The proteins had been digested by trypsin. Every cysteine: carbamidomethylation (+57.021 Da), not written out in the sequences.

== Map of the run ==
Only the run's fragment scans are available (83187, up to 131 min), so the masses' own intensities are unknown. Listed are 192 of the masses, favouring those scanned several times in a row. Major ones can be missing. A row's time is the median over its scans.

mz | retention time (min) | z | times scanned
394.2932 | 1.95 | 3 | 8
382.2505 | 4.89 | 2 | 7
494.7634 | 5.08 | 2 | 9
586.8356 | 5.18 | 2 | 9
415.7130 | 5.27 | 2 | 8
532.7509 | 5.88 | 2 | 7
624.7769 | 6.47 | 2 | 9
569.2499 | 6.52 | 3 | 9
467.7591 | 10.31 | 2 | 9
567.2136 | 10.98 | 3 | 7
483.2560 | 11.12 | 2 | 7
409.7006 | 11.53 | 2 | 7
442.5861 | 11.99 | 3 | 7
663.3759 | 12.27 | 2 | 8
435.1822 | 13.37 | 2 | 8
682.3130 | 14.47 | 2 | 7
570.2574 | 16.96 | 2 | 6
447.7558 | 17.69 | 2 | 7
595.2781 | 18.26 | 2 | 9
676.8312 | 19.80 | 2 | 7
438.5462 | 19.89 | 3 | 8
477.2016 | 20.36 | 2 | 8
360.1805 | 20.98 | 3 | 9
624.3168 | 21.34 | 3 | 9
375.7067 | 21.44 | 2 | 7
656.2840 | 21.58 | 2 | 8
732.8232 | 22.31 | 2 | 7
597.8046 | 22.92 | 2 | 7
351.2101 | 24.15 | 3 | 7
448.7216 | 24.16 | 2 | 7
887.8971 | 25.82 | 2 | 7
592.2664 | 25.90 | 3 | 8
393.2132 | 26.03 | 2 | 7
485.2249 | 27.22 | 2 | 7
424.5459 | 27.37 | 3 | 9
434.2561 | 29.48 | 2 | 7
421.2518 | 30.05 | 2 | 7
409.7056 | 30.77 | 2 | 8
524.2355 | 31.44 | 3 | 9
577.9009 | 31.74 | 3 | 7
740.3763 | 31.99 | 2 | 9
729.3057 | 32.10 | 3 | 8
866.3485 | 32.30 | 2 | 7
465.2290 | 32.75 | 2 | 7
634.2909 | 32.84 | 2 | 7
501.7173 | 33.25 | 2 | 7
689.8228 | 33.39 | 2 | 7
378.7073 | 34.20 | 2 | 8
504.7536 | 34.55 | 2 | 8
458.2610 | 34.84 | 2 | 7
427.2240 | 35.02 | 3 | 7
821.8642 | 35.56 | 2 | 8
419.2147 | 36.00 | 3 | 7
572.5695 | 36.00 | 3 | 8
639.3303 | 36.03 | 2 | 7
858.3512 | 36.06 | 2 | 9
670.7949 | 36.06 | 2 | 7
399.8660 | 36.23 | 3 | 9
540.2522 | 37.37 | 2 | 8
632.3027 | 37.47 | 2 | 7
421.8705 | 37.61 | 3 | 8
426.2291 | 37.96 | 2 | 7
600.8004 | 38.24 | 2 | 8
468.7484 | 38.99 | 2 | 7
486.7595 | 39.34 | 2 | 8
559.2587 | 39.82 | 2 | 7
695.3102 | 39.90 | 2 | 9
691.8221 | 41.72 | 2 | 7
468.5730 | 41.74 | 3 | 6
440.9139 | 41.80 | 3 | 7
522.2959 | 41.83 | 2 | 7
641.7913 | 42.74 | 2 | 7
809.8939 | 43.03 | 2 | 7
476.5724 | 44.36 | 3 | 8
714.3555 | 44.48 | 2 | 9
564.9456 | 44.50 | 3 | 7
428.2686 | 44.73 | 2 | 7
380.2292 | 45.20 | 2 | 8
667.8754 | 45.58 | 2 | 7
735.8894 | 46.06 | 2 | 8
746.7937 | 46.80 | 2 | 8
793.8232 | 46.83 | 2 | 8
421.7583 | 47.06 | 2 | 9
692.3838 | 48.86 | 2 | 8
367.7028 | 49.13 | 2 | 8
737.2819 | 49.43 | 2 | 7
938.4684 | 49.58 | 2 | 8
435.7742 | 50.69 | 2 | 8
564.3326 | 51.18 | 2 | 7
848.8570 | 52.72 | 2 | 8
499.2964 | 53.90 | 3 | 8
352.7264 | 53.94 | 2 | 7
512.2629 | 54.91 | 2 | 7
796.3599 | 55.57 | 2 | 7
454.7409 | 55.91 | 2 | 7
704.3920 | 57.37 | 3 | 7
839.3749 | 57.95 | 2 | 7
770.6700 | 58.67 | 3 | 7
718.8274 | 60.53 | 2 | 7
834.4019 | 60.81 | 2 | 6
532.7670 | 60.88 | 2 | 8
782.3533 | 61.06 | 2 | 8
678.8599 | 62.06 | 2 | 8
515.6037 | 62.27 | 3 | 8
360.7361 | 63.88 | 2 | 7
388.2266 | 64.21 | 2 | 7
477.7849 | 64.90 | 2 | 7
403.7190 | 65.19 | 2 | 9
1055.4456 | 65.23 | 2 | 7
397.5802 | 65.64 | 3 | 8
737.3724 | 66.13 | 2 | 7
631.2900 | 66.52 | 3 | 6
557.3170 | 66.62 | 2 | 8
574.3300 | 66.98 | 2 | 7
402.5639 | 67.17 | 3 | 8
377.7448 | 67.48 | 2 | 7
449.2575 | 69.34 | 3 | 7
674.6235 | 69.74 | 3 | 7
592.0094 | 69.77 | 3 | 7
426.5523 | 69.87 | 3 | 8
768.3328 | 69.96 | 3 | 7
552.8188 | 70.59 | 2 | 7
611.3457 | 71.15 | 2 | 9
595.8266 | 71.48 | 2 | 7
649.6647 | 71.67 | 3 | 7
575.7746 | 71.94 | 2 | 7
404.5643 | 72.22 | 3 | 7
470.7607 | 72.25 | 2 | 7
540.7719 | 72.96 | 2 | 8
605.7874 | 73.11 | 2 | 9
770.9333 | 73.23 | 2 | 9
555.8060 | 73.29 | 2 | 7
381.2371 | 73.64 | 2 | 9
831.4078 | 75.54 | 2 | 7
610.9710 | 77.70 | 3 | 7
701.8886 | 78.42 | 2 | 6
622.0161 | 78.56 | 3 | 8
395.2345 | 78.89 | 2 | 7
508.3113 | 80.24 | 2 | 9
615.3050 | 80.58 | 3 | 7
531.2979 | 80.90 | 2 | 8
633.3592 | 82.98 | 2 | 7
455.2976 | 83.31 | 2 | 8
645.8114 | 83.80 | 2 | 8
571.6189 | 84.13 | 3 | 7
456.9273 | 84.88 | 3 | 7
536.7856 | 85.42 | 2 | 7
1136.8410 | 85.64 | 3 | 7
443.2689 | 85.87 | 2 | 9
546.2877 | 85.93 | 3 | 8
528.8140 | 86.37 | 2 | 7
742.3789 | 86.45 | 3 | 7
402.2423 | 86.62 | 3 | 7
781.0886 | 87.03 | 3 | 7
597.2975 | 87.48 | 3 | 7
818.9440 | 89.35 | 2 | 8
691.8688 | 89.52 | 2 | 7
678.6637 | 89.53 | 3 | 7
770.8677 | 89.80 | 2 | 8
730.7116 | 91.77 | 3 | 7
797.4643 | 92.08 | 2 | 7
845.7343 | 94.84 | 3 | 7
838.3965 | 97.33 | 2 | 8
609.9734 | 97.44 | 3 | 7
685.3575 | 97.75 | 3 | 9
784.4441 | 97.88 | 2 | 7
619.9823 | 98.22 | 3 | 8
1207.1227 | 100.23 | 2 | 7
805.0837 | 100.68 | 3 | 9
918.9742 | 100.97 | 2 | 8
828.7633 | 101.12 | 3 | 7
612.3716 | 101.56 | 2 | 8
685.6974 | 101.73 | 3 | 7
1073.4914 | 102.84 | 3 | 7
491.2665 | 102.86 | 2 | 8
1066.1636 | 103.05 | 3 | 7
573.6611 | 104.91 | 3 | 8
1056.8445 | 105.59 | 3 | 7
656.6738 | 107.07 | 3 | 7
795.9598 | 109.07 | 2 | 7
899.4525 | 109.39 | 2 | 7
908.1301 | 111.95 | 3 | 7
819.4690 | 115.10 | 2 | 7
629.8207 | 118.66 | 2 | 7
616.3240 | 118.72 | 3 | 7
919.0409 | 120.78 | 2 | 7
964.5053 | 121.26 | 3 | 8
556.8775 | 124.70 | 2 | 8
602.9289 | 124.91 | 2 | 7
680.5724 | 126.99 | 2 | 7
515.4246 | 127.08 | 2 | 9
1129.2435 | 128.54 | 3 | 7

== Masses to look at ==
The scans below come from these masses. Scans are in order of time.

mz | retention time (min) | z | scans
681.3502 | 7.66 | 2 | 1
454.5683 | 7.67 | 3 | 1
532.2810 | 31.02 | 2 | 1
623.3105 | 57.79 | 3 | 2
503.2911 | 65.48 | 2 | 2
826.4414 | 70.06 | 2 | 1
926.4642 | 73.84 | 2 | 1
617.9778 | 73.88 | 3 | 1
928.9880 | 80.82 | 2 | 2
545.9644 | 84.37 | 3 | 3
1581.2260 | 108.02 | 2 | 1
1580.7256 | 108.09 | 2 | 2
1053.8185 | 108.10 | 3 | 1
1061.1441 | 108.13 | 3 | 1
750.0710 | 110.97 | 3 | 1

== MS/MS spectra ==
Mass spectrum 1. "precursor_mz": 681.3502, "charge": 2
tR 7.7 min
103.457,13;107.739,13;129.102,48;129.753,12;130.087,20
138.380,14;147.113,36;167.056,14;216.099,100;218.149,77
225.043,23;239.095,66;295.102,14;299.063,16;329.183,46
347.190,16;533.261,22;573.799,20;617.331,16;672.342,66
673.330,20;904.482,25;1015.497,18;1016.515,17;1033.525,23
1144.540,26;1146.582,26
Peptide candidates:
- TNLEDKKADEAK (99%)
Fragment annotation:
y1-H2O	129.102
y1-NH3	130.087
y1	147.113
b2	216.099
y2	218.149
b3	329.183
y3	347.190
y5	533.261
y10++	573.799
p-H2O++	672.342
y8	904.482
b9	1015.497
y9	1033.525
b10	1144.540
y10	1146.582

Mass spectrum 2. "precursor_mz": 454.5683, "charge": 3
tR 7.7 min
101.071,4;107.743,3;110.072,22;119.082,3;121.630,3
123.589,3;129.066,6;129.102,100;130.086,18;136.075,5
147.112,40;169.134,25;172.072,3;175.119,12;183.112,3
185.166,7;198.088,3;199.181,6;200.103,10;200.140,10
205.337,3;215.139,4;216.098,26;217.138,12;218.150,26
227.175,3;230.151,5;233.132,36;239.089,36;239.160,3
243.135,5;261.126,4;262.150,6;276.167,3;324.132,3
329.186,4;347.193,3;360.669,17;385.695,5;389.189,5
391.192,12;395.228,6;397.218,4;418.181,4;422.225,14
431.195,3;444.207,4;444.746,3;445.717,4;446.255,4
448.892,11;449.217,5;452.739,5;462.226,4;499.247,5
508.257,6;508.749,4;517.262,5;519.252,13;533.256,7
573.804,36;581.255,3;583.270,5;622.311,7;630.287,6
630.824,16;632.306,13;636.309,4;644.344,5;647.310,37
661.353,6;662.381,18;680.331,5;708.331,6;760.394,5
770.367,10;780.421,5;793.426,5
Same neutral mass as scan 1, in a different charge state and at about the same time. Recurring here: that scan's b2, b3, y1, y2, y3, y5 and y10++.
Peptide candidates:
- TNLEDKKADEAK (99%)
Fragment annotation:
y1-H2O	129.102
y1-NH3	130.086
y1	147.112
b2-H2O	198.088
y2-H2O	200.140
b2	216.098
y2	218.150
b3	329.186
y3	347.193
y7++	395.228
y4-H2O	444.207
p-NH3+++	448.892
y8++	452.739
y4	462.226
b9-H2O++	499.247
b9++	508.257
y9-NH3++	508.749
y9++	517.262
y5	533.256
y10++	573.804
y11-NH3++	622.311
y11++	630.824
y6	661.353

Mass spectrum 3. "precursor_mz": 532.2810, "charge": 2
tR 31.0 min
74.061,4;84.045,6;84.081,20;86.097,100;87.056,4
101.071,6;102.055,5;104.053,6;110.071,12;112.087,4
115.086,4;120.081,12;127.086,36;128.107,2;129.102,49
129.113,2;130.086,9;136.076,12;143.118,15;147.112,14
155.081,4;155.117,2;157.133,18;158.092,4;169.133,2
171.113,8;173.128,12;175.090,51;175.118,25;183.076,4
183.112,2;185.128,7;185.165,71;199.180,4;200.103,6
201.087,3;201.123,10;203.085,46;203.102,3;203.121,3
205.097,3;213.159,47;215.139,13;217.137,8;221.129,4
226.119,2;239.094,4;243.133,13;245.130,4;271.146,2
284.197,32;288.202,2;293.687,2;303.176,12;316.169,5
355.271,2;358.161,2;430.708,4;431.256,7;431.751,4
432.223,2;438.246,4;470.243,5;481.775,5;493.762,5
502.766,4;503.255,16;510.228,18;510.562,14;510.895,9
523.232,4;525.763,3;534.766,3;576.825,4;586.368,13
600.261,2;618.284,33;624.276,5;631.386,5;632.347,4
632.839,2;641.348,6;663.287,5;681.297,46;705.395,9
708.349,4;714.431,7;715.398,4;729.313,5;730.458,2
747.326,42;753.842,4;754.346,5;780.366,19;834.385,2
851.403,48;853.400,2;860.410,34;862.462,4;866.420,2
Peptide candidates:
- VIAVGTTSCR (90%)
Fragment annotation:
Imm-T	74.061
Imm-L/I	86.097
Imm-R-NH3	112.087
Imm-R	129.113
y1-NH3	158.092
y1	175.118
a2	185.165
b2	213.159
b3	284.197
y4	523.232
y5	624.276
y6-H2O	663.287
y6	681.297
y7	780.366
y8-NH3	834.385
y8	851.403

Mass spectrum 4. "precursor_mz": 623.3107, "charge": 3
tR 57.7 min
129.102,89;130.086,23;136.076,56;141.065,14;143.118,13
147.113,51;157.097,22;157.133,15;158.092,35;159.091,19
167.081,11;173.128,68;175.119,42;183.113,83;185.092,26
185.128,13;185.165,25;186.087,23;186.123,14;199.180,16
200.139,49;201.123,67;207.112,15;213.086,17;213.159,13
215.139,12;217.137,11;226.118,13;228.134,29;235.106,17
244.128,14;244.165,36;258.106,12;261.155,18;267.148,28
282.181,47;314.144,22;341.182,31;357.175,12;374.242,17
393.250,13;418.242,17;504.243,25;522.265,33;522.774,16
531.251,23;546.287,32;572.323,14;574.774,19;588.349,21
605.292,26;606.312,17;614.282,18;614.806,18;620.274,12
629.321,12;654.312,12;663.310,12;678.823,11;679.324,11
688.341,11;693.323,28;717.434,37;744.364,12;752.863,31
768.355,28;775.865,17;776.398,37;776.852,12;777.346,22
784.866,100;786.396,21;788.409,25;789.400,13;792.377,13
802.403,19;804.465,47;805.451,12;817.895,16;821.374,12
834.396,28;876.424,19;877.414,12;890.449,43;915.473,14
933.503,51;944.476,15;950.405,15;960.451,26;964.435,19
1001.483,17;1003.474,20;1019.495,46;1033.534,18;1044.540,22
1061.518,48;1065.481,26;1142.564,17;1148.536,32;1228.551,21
Peptide candidates:
- VTVPDKYTGDVM(ox)GDLNK (99%)
Fragment annotation:
y1-H2O	129.102
y1-NH3	130.086
Imm-Y	136.076
y1	147.113
a2	173.128
b2-H2O	183.113
b2	201.123
y2-NH3	244.128
y2	261.155
b3-H2O	282.181
internal PDK	341.182
y3	374.242
internal PDKY	504.243
y5	546.287
internal PDKYT	605.292
y6-CH4SO	629.321
y12++	678.823
y12++ M+1	679.324
y6	693.323
y14-CH4SO++	752.863
y14-H2O++	775.865
y14++	784.866
b7-NH3	786.396
y15-CH4SO++	802.403
y15++	834.396
b9-NH3	944.476
y9	964.435
y10-CH4SO	1001.483
y10	1065.481
y11	1228.551

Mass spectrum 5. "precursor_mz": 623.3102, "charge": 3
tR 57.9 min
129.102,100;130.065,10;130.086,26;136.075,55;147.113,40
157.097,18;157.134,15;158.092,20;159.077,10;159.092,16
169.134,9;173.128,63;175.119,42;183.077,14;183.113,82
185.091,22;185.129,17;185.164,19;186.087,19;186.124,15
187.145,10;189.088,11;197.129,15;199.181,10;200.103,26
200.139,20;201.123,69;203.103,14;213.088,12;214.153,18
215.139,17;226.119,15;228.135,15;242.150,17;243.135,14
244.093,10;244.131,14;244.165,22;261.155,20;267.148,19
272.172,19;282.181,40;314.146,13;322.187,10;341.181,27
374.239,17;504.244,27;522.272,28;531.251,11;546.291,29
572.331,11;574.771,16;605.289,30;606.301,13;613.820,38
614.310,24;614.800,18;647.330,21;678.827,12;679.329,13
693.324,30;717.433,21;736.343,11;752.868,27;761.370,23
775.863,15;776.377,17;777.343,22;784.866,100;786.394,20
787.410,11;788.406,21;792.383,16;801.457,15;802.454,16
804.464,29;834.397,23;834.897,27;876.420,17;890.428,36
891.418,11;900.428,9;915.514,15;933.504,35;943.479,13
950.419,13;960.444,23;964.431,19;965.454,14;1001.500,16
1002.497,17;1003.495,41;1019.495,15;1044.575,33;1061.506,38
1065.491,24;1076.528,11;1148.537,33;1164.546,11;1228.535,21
Same precursor as scan 4 and at about the same time. Recurring here: scan 4's y5, y6, y9, y10, y11, y12++, y14++ and y15++.
Peptide candidates:
- VTVPDKYTGDVM(ox)GDLNK (99%)
Fragment annotation:
y1-H2O	129.102
y1-NH3	130.086
Imm-Y	136.075
y1	147.113
a2	173.128
b2-H2O	183.113
b2	201.123
y2-NH3	244.131
y2	261.155
b3-H2O	282.181
internal PDK	341.181
y3	374.239
internal PDKY	504.244
y5	546.291
internal PDKYT	605.289
y12++	678.827
y12++ M+1	679.329
y6	693.324
y13++	736.343
y14-CH4SO++	752.868
y14-H2O++	775.863
y14++	784.866
b7-NH3	786.394
y7	792.383
y15++	834.397
y15++ M+1	834.897
y16-NH3++	876.420
b9-H2O	943.479
y9	964.431
y10	1065.491
b10	1076.528
y11-CH4SO	1164.546
y11	1228.535

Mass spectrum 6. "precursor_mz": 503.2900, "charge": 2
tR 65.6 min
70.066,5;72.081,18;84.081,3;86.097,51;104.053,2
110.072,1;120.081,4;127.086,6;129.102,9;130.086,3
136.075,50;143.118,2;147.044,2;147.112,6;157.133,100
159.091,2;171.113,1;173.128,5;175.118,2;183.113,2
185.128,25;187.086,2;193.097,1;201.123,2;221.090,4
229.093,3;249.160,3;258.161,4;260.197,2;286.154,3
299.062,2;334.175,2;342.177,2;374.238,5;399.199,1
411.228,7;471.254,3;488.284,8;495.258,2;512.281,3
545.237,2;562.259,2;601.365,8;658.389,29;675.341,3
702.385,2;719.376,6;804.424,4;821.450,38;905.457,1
Peptide candidates:
- AIYGLNNLK (99%)
Fragment annotation:
Imm-K-NH3	84.081
Imm-L/I	86.097
y1-H2O	129.102
y1-NH3	130.086
Imm-Y	136.075
internal GL-CO	143.118
y1	147.112
a2	157.133
internal GL	171.113
b2	185.128
internal YG-CO	193.097
internal YG	221.090
internal NN	229.093
y2	260.197
internal IYG	334.175
internal LNN	342.177
y3	374.238
internal GLNN	399.199
y7++	411.228
y4-NH3	471.254
y4	488.284
y5	601.365
y6	658.389
y7-NH3	804.424
y7	821.450

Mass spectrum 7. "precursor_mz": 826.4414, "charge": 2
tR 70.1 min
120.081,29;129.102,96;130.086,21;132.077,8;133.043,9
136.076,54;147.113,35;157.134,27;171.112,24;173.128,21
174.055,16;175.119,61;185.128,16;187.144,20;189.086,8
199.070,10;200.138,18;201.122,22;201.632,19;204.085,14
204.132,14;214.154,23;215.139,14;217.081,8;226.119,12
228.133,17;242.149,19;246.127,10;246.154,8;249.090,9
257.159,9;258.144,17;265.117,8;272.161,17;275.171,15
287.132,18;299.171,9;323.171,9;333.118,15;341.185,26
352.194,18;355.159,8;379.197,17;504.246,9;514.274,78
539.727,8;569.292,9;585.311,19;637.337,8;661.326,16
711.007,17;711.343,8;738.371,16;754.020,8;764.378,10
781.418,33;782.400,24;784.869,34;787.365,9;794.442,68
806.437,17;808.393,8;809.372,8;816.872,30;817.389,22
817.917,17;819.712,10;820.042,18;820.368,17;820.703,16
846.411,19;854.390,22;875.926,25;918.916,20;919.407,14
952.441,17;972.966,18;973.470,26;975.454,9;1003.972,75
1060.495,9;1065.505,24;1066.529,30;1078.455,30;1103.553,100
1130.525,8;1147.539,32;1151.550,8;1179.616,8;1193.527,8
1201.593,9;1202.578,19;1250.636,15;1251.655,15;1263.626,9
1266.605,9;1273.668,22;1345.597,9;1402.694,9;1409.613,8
Peptide candidates:
- KYSPQEISAM(ox)ILQK (90%)
Fragment annotation:
y1-H2O	129.102
y1-NH3	130.086
Imm-Y	136.076
y1	147.113
y2-H2O	257.159
y2-NH3	258.144
y2	275.171
b3	379.197
y11++	637.337
p-CH4SO++	794.442
y7	806.437
p-NH3++	817.917
b10	1151.550
y11	1273.668

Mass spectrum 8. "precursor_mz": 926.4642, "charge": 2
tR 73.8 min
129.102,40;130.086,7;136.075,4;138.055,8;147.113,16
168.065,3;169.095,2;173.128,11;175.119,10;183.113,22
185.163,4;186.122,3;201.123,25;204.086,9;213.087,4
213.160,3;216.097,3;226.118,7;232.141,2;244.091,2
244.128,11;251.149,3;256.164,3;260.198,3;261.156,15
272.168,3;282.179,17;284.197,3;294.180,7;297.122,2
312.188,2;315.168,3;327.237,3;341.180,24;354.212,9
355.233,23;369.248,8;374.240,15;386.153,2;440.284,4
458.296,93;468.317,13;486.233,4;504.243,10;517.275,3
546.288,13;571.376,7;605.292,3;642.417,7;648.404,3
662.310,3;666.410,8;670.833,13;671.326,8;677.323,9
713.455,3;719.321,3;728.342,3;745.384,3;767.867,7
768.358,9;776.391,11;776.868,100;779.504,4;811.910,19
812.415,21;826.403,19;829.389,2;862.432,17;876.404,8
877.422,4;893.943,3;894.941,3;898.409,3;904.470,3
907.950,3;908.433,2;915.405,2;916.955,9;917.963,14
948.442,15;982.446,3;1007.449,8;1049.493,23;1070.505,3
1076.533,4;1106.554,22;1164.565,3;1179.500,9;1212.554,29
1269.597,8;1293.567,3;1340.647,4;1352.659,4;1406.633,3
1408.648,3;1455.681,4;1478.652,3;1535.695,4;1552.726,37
Relative to scan 5, this peptide measures about 15.99 Da lighter. Shared peaks include that scan's b2, b10, y1, y2, y3 and y5. Shifted by that mass: scan 5's y6 to 677.323, y7 to 776.391, y9 to 948.442, y10 to 1049.493, y11 to 1212.554.
Peptide candidates:
- VTVPDKYTGDVMGDLNK (99%)
Fragment annotation:
y1-H2O	129.102
y1-NH3	130.086
Imm-Y	136.075
y1	147.113
a2	173.128
b2-H2O	183.113
b2	201.123
internal PD	213.087
y2-NH3	244.128
y2	261.156
b3-H2O	282.179
internal PDK	341.180
y3	374.240
internal PDKY	504.243
y5	546.288
internal PDKYT	605.292
y12-NH3++	662.310
y12++	670.833
y6	677.323
y13++	728.342
y14-H2O++	767.867
y14-NH3++	768.358
y7	776.391
y14++	776.868
y15++	826.403
b8	904.470
y9	948.442
y10	1049.493
b10	1076.533
y11	1212.554
y12	1340.647
y13	1455.681
y14-NH3	1535.695
y14	1552.726

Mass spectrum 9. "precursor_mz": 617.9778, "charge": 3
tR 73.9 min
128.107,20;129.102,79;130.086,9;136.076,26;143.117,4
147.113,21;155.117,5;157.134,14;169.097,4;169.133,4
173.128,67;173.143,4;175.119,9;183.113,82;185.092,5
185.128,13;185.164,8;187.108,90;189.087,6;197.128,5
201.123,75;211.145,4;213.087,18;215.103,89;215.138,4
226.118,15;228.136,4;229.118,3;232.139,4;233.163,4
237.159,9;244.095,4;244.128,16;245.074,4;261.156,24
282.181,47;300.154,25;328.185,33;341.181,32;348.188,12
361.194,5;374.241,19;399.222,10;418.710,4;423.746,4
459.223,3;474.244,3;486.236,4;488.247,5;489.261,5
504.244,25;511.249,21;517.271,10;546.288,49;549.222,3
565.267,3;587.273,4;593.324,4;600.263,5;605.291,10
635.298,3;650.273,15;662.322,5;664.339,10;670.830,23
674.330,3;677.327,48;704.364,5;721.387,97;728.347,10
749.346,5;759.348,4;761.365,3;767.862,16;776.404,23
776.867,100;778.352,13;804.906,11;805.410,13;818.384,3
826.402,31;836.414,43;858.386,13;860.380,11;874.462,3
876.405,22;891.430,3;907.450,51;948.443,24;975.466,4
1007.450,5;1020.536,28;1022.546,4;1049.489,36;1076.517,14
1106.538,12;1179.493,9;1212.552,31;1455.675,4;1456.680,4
The same neutral mass as scan 8, in a different charge state and at about the same time. The peaks in common include scan 8's y9, y10, y11, y12++, y13, y13++, y14++ and y15++.
Peptide candidates:
- VTVPDKYTGDVMGDLNK (99%)
Fragment annotation:
y1-H2O	129.102
y1-NH3	130.086
Imm-Y	136.076
y1	147.113
internal VP-CO	169.133
a2	173.128
b2-H2O	183.113
internal PD-CO	185.092
internal DV-CO	187.108
internal VP	197.128
b2	201.123
internal PD	213.087
internal DV	215.103
internal LN	228.136
internal DL	229.118
y2-NH3	244.128
y2	261.156
b3-H2O	282.181
internal PDK	341.181
y3	374.241
y4	489.261
internal PDKY	504.244
y5	546.288
internal PDKYT	605.291
y12-NH3++	662.322
y12++	670.830
y6	677.327
y13++	728.347
y14-H2O++	767.862
y7	776.404
y14++	776.867
y15++	826.402
y8	891.430
y9	948.443
y10	1049.489
b10	1076.517
y11	1212.552
y13	1455.675
y13 M+1	1456.680

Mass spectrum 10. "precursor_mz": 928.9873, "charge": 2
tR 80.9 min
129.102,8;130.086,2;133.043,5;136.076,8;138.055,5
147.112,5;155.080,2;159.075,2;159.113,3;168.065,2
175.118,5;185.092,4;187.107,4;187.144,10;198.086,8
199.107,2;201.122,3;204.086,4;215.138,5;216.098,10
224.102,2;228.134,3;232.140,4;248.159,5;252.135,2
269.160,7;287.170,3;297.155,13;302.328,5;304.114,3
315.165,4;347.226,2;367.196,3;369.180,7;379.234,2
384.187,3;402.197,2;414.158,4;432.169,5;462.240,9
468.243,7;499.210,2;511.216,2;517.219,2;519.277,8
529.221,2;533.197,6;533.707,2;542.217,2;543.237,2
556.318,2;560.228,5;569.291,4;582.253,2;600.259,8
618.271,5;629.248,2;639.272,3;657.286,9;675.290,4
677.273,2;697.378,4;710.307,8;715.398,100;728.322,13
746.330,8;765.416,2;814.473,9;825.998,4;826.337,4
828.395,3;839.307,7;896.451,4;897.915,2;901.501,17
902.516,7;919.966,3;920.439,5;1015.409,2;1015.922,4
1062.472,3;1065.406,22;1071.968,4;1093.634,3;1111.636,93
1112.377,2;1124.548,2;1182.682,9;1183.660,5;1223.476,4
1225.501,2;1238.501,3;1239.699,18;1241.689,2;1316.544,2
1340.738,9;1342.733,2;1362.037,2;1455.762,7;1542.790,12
Peptide candidates:
- GASVSDTGAPISVPVGDVTK (99%)
Fragment annotation:
y1-H2O	129.102
y1-NH3	130.086
y1	147.112
internal AS	159.075
internal SV-CO	159.113
internal SV	187.107
b3-H2O	198.086
internal IS	201.122
b3	216.098
y2	248.159
a4	287.170
b4-H2O	297.155
internal SDT	304.114
b4	315.165
y3	347.226
b5-H2O	384.187
b5	402.197
internal PVGDV	468.243
b6-H2O	499.210
b6	517.219
y5	519.277
y11++	556.318
internal PVGDVT	569.291
b7-H2O	600.259
b7	618.271
b8-H2O	657.286
b8	675.290
y7-H2O	697.378
y7	715.398
b9-H2O	728.322
b9	746.330
y8	814.473
y9	901.501
p-H2O++	919.966
y11-H2O	1093.634
y11	1111.636
b13-H2O	1124.548
y12	1182.682
y13	1239.699
y14	1340.738
y15	1455.762
y16	1542.790

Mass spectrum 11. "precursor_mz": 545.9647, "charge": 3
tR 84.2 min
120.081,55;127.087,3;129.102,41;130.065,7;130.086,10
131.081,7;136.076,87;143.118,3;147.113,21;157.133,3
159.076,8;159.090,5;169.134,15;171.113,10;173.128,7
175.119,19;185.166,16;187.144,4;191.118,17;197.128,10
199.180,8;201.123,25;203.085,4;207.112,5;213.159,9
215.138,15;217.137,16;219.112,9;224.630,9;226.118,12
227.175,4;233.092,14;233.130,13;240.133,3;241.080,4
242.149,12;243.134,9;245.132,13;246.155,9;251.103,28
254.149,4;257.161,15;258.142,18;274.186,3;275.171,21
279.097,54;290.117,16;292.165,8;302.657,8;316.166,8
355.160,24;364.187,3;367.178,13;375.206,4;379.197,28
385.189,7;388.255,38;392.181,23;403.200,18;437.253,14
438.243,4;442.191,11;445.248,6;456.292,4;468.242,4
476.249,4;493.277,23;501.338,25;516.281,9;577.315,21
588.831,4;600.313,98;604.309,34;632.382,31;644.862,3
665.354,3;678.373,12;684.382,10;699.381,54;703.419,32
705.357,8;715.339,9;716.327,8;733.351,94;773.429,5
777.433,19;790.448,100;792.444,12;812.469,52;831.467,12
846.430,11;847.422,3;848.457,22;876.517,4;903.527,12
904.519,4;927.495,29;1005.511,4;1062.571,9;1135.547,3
Compared with scan 7, the neutral mass is about 16.00 Da lighter. The peaks in common include that scan's b3, y1 and y2. Shifted by that mass: scan 7's b10 to 1135.547, y7 to 790.448.
Peptide candidates:
- KYSPQEISAMILQK (99%)
Fragment annotation:
y1-H2O	129.102
y1-NH3	130.086
Imm-Y	136.076
y1	147.113
y2-H2O	257.161
y2-NH3	258.142
y2	275.171
internal SAM	290.117
b2	292.165
b5++	302.657
internal AMI	316.166
internal PQE	355.160
b6++	367.178
b3	379.197
y3	388.255
internal ISAM	403.200
internal SPQE	442.191
internal PQEI	468.242
b4	476.249
y4	501.338
b5	604.309
y5	632.382
y6	703.419
a6	705.357
b6-H2O	715.339
b6-NH3	716.327
b6	733.351
y7-NH3	773.429
y7	790.448
b7	846.430
y8	903.527
b10	1135.547

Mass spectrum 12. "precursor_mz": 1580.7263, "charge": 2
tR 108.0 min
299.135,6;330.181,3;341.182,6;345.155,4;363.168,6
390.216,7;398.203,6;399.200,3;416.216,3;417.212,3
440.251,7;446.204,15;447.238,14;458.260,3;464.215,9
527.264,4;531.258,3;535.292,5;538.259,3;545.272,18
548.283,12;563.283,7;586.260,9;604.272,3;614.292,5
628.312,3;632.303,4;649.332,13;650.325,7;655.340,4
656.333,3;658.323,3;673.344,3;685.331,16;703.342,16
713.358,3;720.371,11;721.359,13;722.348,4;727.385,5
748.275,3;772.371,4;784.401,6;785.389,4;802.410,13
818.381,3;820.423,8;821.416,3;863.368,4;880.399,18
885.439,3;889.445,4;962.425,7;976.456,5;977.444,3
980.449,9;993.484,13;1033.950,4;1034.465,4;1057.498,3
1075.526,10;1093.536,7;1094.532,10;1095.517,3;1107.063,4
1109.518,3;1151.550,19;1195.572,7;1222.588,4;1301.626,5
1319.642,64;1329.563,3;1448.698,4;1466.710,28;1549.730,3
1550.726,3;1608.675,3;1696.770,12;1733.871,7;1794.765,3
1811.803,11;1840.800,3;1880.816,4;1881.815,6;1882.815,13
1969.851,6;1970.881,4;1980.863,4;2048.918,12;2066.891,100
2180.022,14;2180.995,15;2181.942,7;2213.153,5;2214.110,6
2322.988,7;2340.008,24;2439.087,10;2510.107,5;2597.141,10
Peptide candidates:
- FSQTVSAVCLPSADDDFPAGTLCATTGWGK via the M+1 peak (99%)
Fragment annotation:
b3-H2O	345.155
b3	363.168
y3	390.216
internal SQTV	416.216
internal PAGTL	440.251
b4-H2O	446.204
y4	447.238
b4	464.215
y5-NH3	531.258
a5	535.292
b5-H2O	545.272
y5	548.283
b5	563.283
b6-H2O	632.303
y6	649.332
b6	650.325
b7-H2O	703.342
y7	720.371
b7	721.359
b8-H2O	802.410
b8	820.423
y8-NH3	863.368
y8	880.399
b9-H2O	962.425
y9-NH3	976.456
b9	980.449
y9	993.484
y20++	1033.950
b10-H2O	1075.526
b10	1093.536
y10	1094.532
y11	1151.550
y12	1222.588
y13-H2O	1301.626
y13	1319.642
y14-H2O	1448.698
y14	1466.710
y16	1696.770
y17-NH3	1794.765
y17	1811.803
b17	1840.800
y18	1882.815
y19	1969.851
b20-NH3	2048.918
y20	2066.891
y21	2180.022
y22-NH3	2322.988
y22	2340.008
y23	2439.087
y24	2510.107
y25	2597.141

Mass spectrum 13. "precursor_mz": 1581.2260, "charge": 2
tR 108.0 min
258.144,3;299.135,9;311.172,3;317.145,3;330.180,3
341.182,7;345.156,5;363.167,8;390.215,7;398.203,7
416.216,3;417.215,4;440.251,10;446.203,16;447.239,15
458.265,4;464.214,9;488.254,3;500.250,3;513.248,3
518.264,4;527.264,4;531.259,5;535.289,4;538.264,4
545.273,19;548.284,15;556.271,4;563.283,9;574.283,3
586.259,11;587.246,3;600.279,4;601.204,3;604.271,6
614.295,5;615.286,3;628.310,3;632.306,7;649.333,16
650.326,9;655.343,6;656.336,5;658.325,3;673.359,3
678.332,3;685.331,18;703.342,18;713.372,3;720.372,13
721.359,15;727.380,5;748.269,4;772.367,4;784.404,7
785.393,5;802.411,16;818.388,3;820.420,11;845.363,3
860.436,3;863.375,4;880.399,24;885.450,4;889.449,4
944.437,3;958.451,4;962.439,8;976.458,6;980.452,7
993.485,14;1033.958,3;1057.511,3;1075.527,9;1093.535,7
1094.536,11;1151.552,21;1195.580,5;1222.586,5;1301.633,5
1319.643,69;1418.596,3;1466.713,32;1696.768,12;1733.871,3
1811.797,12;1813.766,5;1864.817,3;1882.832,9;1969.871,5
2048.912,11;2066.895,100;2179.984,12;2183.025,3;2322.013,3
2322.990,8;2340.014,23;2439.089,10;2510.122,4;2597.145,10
Peptide candidates:
- FSQTVSAVCLPSADDDFPAGTLCATTGWGK via the M+2 peak (99%)
Fragment annotation:
internal VSA	258.144
internal SQT-H2O	299.135
internal SQT	317.145
b3-H2O	345.156
b3	363.167
y3	390.215
internal SQTV	416.216
internal PAGTL	440.251
b4-H2O	446.203
y4	447.239
b4	464.214
y5-NH3	531.259
a5	535.289
b5-H2O	545.273
y5	548.284
b5	563.283
internal PAGTLC	600.279
b6-H2O	632.306
y6	649.333
b6	650.326
b7-H2O	703.342
y7	720.372
b7	721.359
b8-H2O	802.411
b8	820.420
y8-NH3	863.375
y8	880.399
b9-H2O	962.439
y9-NH3	976.458
b9	980.452
y9	993.485
y20++	1033.958
b10-H2O	1075.527
b10	1093.535
y10	1094.536
y11	1151.552
y12	1222.586
y13-H2O	1301.633
y13	1319.643
y14	1466.713
y16	1696.768
y17	1811.797
y18-H2O	1864.817
y18	1882.832
y19	1969.871
b20-NH3	2048.912
y20	2066.895
y21	2179.984
y22-H2O	2322.013
y22-NH3	2322.990
y22	2340.014
y23	2439.089
y24	2510.122
y25	2597.145

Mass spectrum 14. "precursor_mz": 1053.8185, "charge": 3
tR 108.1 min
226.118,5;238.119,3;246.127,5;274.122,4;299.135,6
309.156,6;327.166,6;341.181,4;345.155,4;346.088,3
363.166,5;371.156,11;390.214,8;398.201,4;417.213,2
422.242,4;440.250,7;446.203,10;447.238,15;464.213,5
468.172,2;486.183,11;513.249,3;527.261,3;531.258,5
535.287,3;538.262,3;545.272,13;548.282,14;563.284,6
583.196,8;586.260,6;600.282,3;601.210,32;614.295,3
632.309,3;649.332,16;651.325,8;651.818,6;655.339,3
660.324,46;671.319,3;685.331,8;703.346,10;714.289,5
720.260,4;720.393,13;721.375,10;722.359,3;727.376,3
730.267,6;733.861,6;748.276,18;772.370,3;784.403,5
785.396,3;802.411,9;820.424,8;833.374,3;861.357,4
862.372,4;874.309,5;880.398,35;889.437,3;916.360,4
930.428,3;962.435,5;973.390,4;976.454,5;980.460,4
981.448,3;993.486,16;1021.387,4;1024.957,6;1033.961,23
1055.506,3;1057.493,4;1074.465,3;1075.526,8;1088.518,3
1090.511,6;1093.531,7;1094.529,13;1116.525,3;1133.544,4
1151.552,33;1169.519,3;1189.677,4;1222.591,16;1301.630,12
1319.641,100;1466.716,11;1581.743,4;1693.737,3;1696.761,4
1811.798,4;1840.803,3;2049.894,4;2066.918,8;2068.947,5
Peptide candidates:
- FSQTVSAVCLPSADDDFPAGTLCATTGWGK (99%)
Fragment annotation:
internal PAG	226.118
internal CL-CO	246.127
internal CL	274.122
internal PAGT	327.166
b3-H2O	345.155
internal DDD	346.088
b3	363.166
internal PSAD	371.156
y3	390.214
internal PAGTL	440.250
b4-H2O	446.203
y4	447.238
b4	464.213
internal PSADD	486.183
y5-NH3	531.258
a5	535.287
b5-H2O	545.272
y5	548.282
b5	563.284
internal PAGTLC	600.282
internal PSADDD	601.210
b6-H2O	632.309
y6	649.332
y13-H2O++	651.325
y13-NH3++	651.818
y13++	660.324
b7-H2O	703.346
y14++	733.861
b8-H2O	802.411
b8	820.424
y8	880.398
b9-H2O	962.435
y9-NH3	976.454
b9	980.460
y9	993.486
y20-H2O++	1024.957
y20++	1033.961
b10-H2O	1075.526
y21++	1090.511
b10	1093.531
y10	1094.529
y11-H2O	1133.544
y11	1151.552
y12	1222.591
y13-H2O	1301.630
y13	1319.641
y14	1466.716
y15	1581.743
b16	1693.737
y16	1696.761
y17	1811.798
b17	1840.803
y20-NH3	2049.894
y20	2066.918

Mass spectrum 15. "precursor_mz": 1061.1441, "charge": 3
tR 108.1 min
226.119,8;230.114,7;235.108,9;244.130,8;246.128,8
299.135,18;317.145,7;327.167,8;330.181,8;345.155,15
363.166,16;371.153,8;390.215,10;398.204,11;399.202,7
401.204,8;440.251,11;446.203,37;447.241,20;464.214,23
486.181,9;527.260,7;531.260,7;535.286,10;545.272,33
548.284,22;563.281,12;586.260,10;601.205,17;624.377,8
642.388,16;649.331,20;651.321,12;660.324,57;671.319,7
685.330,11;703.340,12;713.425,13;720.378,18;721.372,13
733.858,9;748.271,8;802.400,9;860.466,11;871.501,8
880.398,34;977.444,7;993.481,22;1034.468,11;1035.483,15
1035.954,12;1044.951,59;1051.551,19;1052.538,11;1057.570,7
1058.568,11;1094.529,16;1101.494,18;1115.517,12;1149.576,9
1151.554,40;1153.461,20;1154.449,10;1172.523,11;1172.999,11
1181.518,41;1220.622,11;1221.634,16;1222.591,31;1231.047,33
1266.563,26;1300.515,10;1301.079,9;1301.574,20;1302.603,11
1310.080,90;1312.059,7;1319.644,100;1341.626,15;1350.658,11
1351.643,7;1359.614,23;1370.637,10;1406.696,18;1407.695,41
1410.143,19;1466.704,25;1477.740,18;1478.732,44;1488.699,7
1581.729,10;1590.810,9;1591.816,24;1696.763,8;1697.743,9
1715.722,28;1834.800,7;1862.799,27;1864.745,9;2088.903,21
Compared with scan 14, the neutral mass is about 21.98 Da heavier. Recurring here: scan 14's y11, y12, y13, y13++, y14, y14++, y15 and y16. Moved by the same mass, divided by the ion's charge: that scan's b16 to 1715.722, b17 to 1862.799, y20 to 2088.903, y20++ to 1044.951, y21++ to 1101.494.
Peptide candidates:
- FSQTVSAVCLPSADDDFPAGTLCATTGWGK + a sodium ion in place of a proton (+21.982 Da) (site open) (90%)
Fragment annotation:
internal PAG	226.119
internal QT	230.114
b2	235.108
internal SQT-H2O	299.135
internal SQT	317.145
internal PAGT	327.167
b3-H2O	345.155
b3	363.166
y3	390.215
internal PAGTL	440.251
b4-H2O	446.203
y4	447.241
b4	464.214
y5-NH3	531.260
a5	535.286
b5-H2O	545.272
y5	548.284
b5	563.281
y6	649.331
y13-H2O++	651.321
y13++	660.324
b7-H2O	703.340
y7	720.378
y14++	733.858
b8-H2O	802.400
y8	880.398
y9	993.481
y20-H2O++	1035.954
y20++	1044.951
y10	1094.529
y21++	1101.494
y11	1151.554
y22-NH3++	1172.999
y22++	1181.518
y12	1222.591
y23++	1231.047
y24++	1266.563
y25-H2O++	1301.079
y25-NH3++	1301.574
y13-NH3	1302.603
y25++	1310.080
y13	1319.644
y26++	1359.614
y27++	1410.143
y14	1466.704
y15	1581.729
y16	1696.763
b16	1715.722
a17	1834.800
b17	1862.799
y20	2088.903

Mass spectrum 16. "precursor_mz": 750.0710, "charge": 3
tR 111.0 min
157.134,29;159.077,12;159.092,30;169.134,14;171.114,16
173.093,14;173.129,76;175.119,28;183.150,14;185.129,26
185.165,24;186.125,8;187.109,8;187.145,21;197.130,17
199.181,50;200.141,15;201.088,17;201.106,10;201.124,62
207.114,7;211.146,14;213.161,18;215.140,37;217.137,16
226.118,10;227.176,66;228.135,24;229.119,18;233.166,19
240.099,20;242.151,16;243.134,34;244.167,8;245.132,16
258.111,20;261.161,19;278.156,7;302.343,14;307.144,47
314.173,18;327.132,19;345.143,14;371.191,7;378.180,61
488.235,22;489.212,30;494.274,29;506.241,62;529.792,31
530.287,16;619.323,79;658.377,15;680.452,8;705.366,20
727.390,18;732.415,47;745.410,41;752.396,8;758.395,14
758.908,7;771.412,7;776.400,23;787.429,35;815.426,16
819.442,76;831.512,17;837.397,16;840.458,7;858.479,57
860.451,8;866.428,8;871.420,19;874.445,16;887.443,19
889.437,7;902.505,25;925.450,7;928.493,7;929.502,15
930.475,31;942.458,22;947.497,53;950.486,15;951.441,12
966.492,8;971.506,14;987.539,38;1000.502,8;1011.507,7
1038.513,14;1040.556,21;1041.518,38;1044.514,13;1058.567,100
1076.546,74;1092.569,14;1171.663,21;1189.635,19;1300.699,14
Peptide candidates:
- SISKDTLLEAIEQSLIQACK via the M+1 peak (99%)
Fragment annotation:
internal AI-CO	157.134
internal EA-CO	173.093
a2	173.129
internal AI	185.129
internal TL-CO	187.145
internal TL-H2O	197.130
internal LL-CO	199.181
internal EA	201.088
b2	201.124
internal TL	215.140
internal LL	227.176
internal EQ-H2O	240.099
internal IQ	242.151
internal LE	243.134
internal EQ	258.111
y2	307.144
internal LEA	314.173
internal EQS-H2O	327.132
internal EQS	345.143
internal IEQ	371.191
y3	378.180
y4-NH3	489.212
b9++	494.274
y4	506.241
b10++	529.792
y5	619.323
b7-H2O	727.390
y6	732.415
b7	745.410
b14++	758.395
y7	819.442
y8-H2O	929.502
y8-NH3	930.475
y8	947.497
y17-H2O++	971.506
b9	987.539
b10-H2O	1040.556
b10	1058.567
y9	1076.546
b11	1171.663
y10	1189.635
b12	1300.699

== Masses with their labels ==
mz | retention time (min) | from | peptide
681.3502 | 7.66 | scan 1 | TNLEDKKADEAK
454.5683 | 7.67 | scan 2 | TNLEDKKADEAK
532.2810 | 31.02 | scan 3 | VIAVGTTSCR
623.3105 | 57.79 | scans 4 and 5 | VTVPDKYTGDVM(ox)GDLNK
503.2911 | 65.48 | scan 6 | AIYGLNNLK
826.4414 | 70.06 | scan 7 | KYSPQEISAM(ox)ILQK
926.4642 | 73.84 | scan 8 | VTVPDKYTGDVMGDLNK
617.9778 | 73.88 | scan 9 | VTVPDKYTGDVMGDLNK
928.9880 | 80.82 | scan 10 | GASVSDTGAPISVPVGDVTK
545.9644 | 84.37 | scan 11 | KYSPQEISAMILQK
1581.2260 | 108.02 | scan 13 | FSQTVSAVCLPSADDDFPAGTLCATTGWGK via the M+2 peak
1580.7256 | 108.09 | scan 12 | FSQTVSAVCLPSADDDFPAGTLCATTGWGK via the M+1 peak
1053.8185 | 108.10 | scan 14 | FSQTVSAVCLPSADDDFPAGTLCATTGWGK
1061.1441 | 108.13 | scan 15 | FSQTVSAVCLPSADDDFPAGTLCATTGWGK and a sodium ion in place of a proton (+21.982 Da), position not fixed by the fragments
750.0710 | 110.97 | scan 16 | SISKDTLLEAIEQSLIQACK via the M+1 peak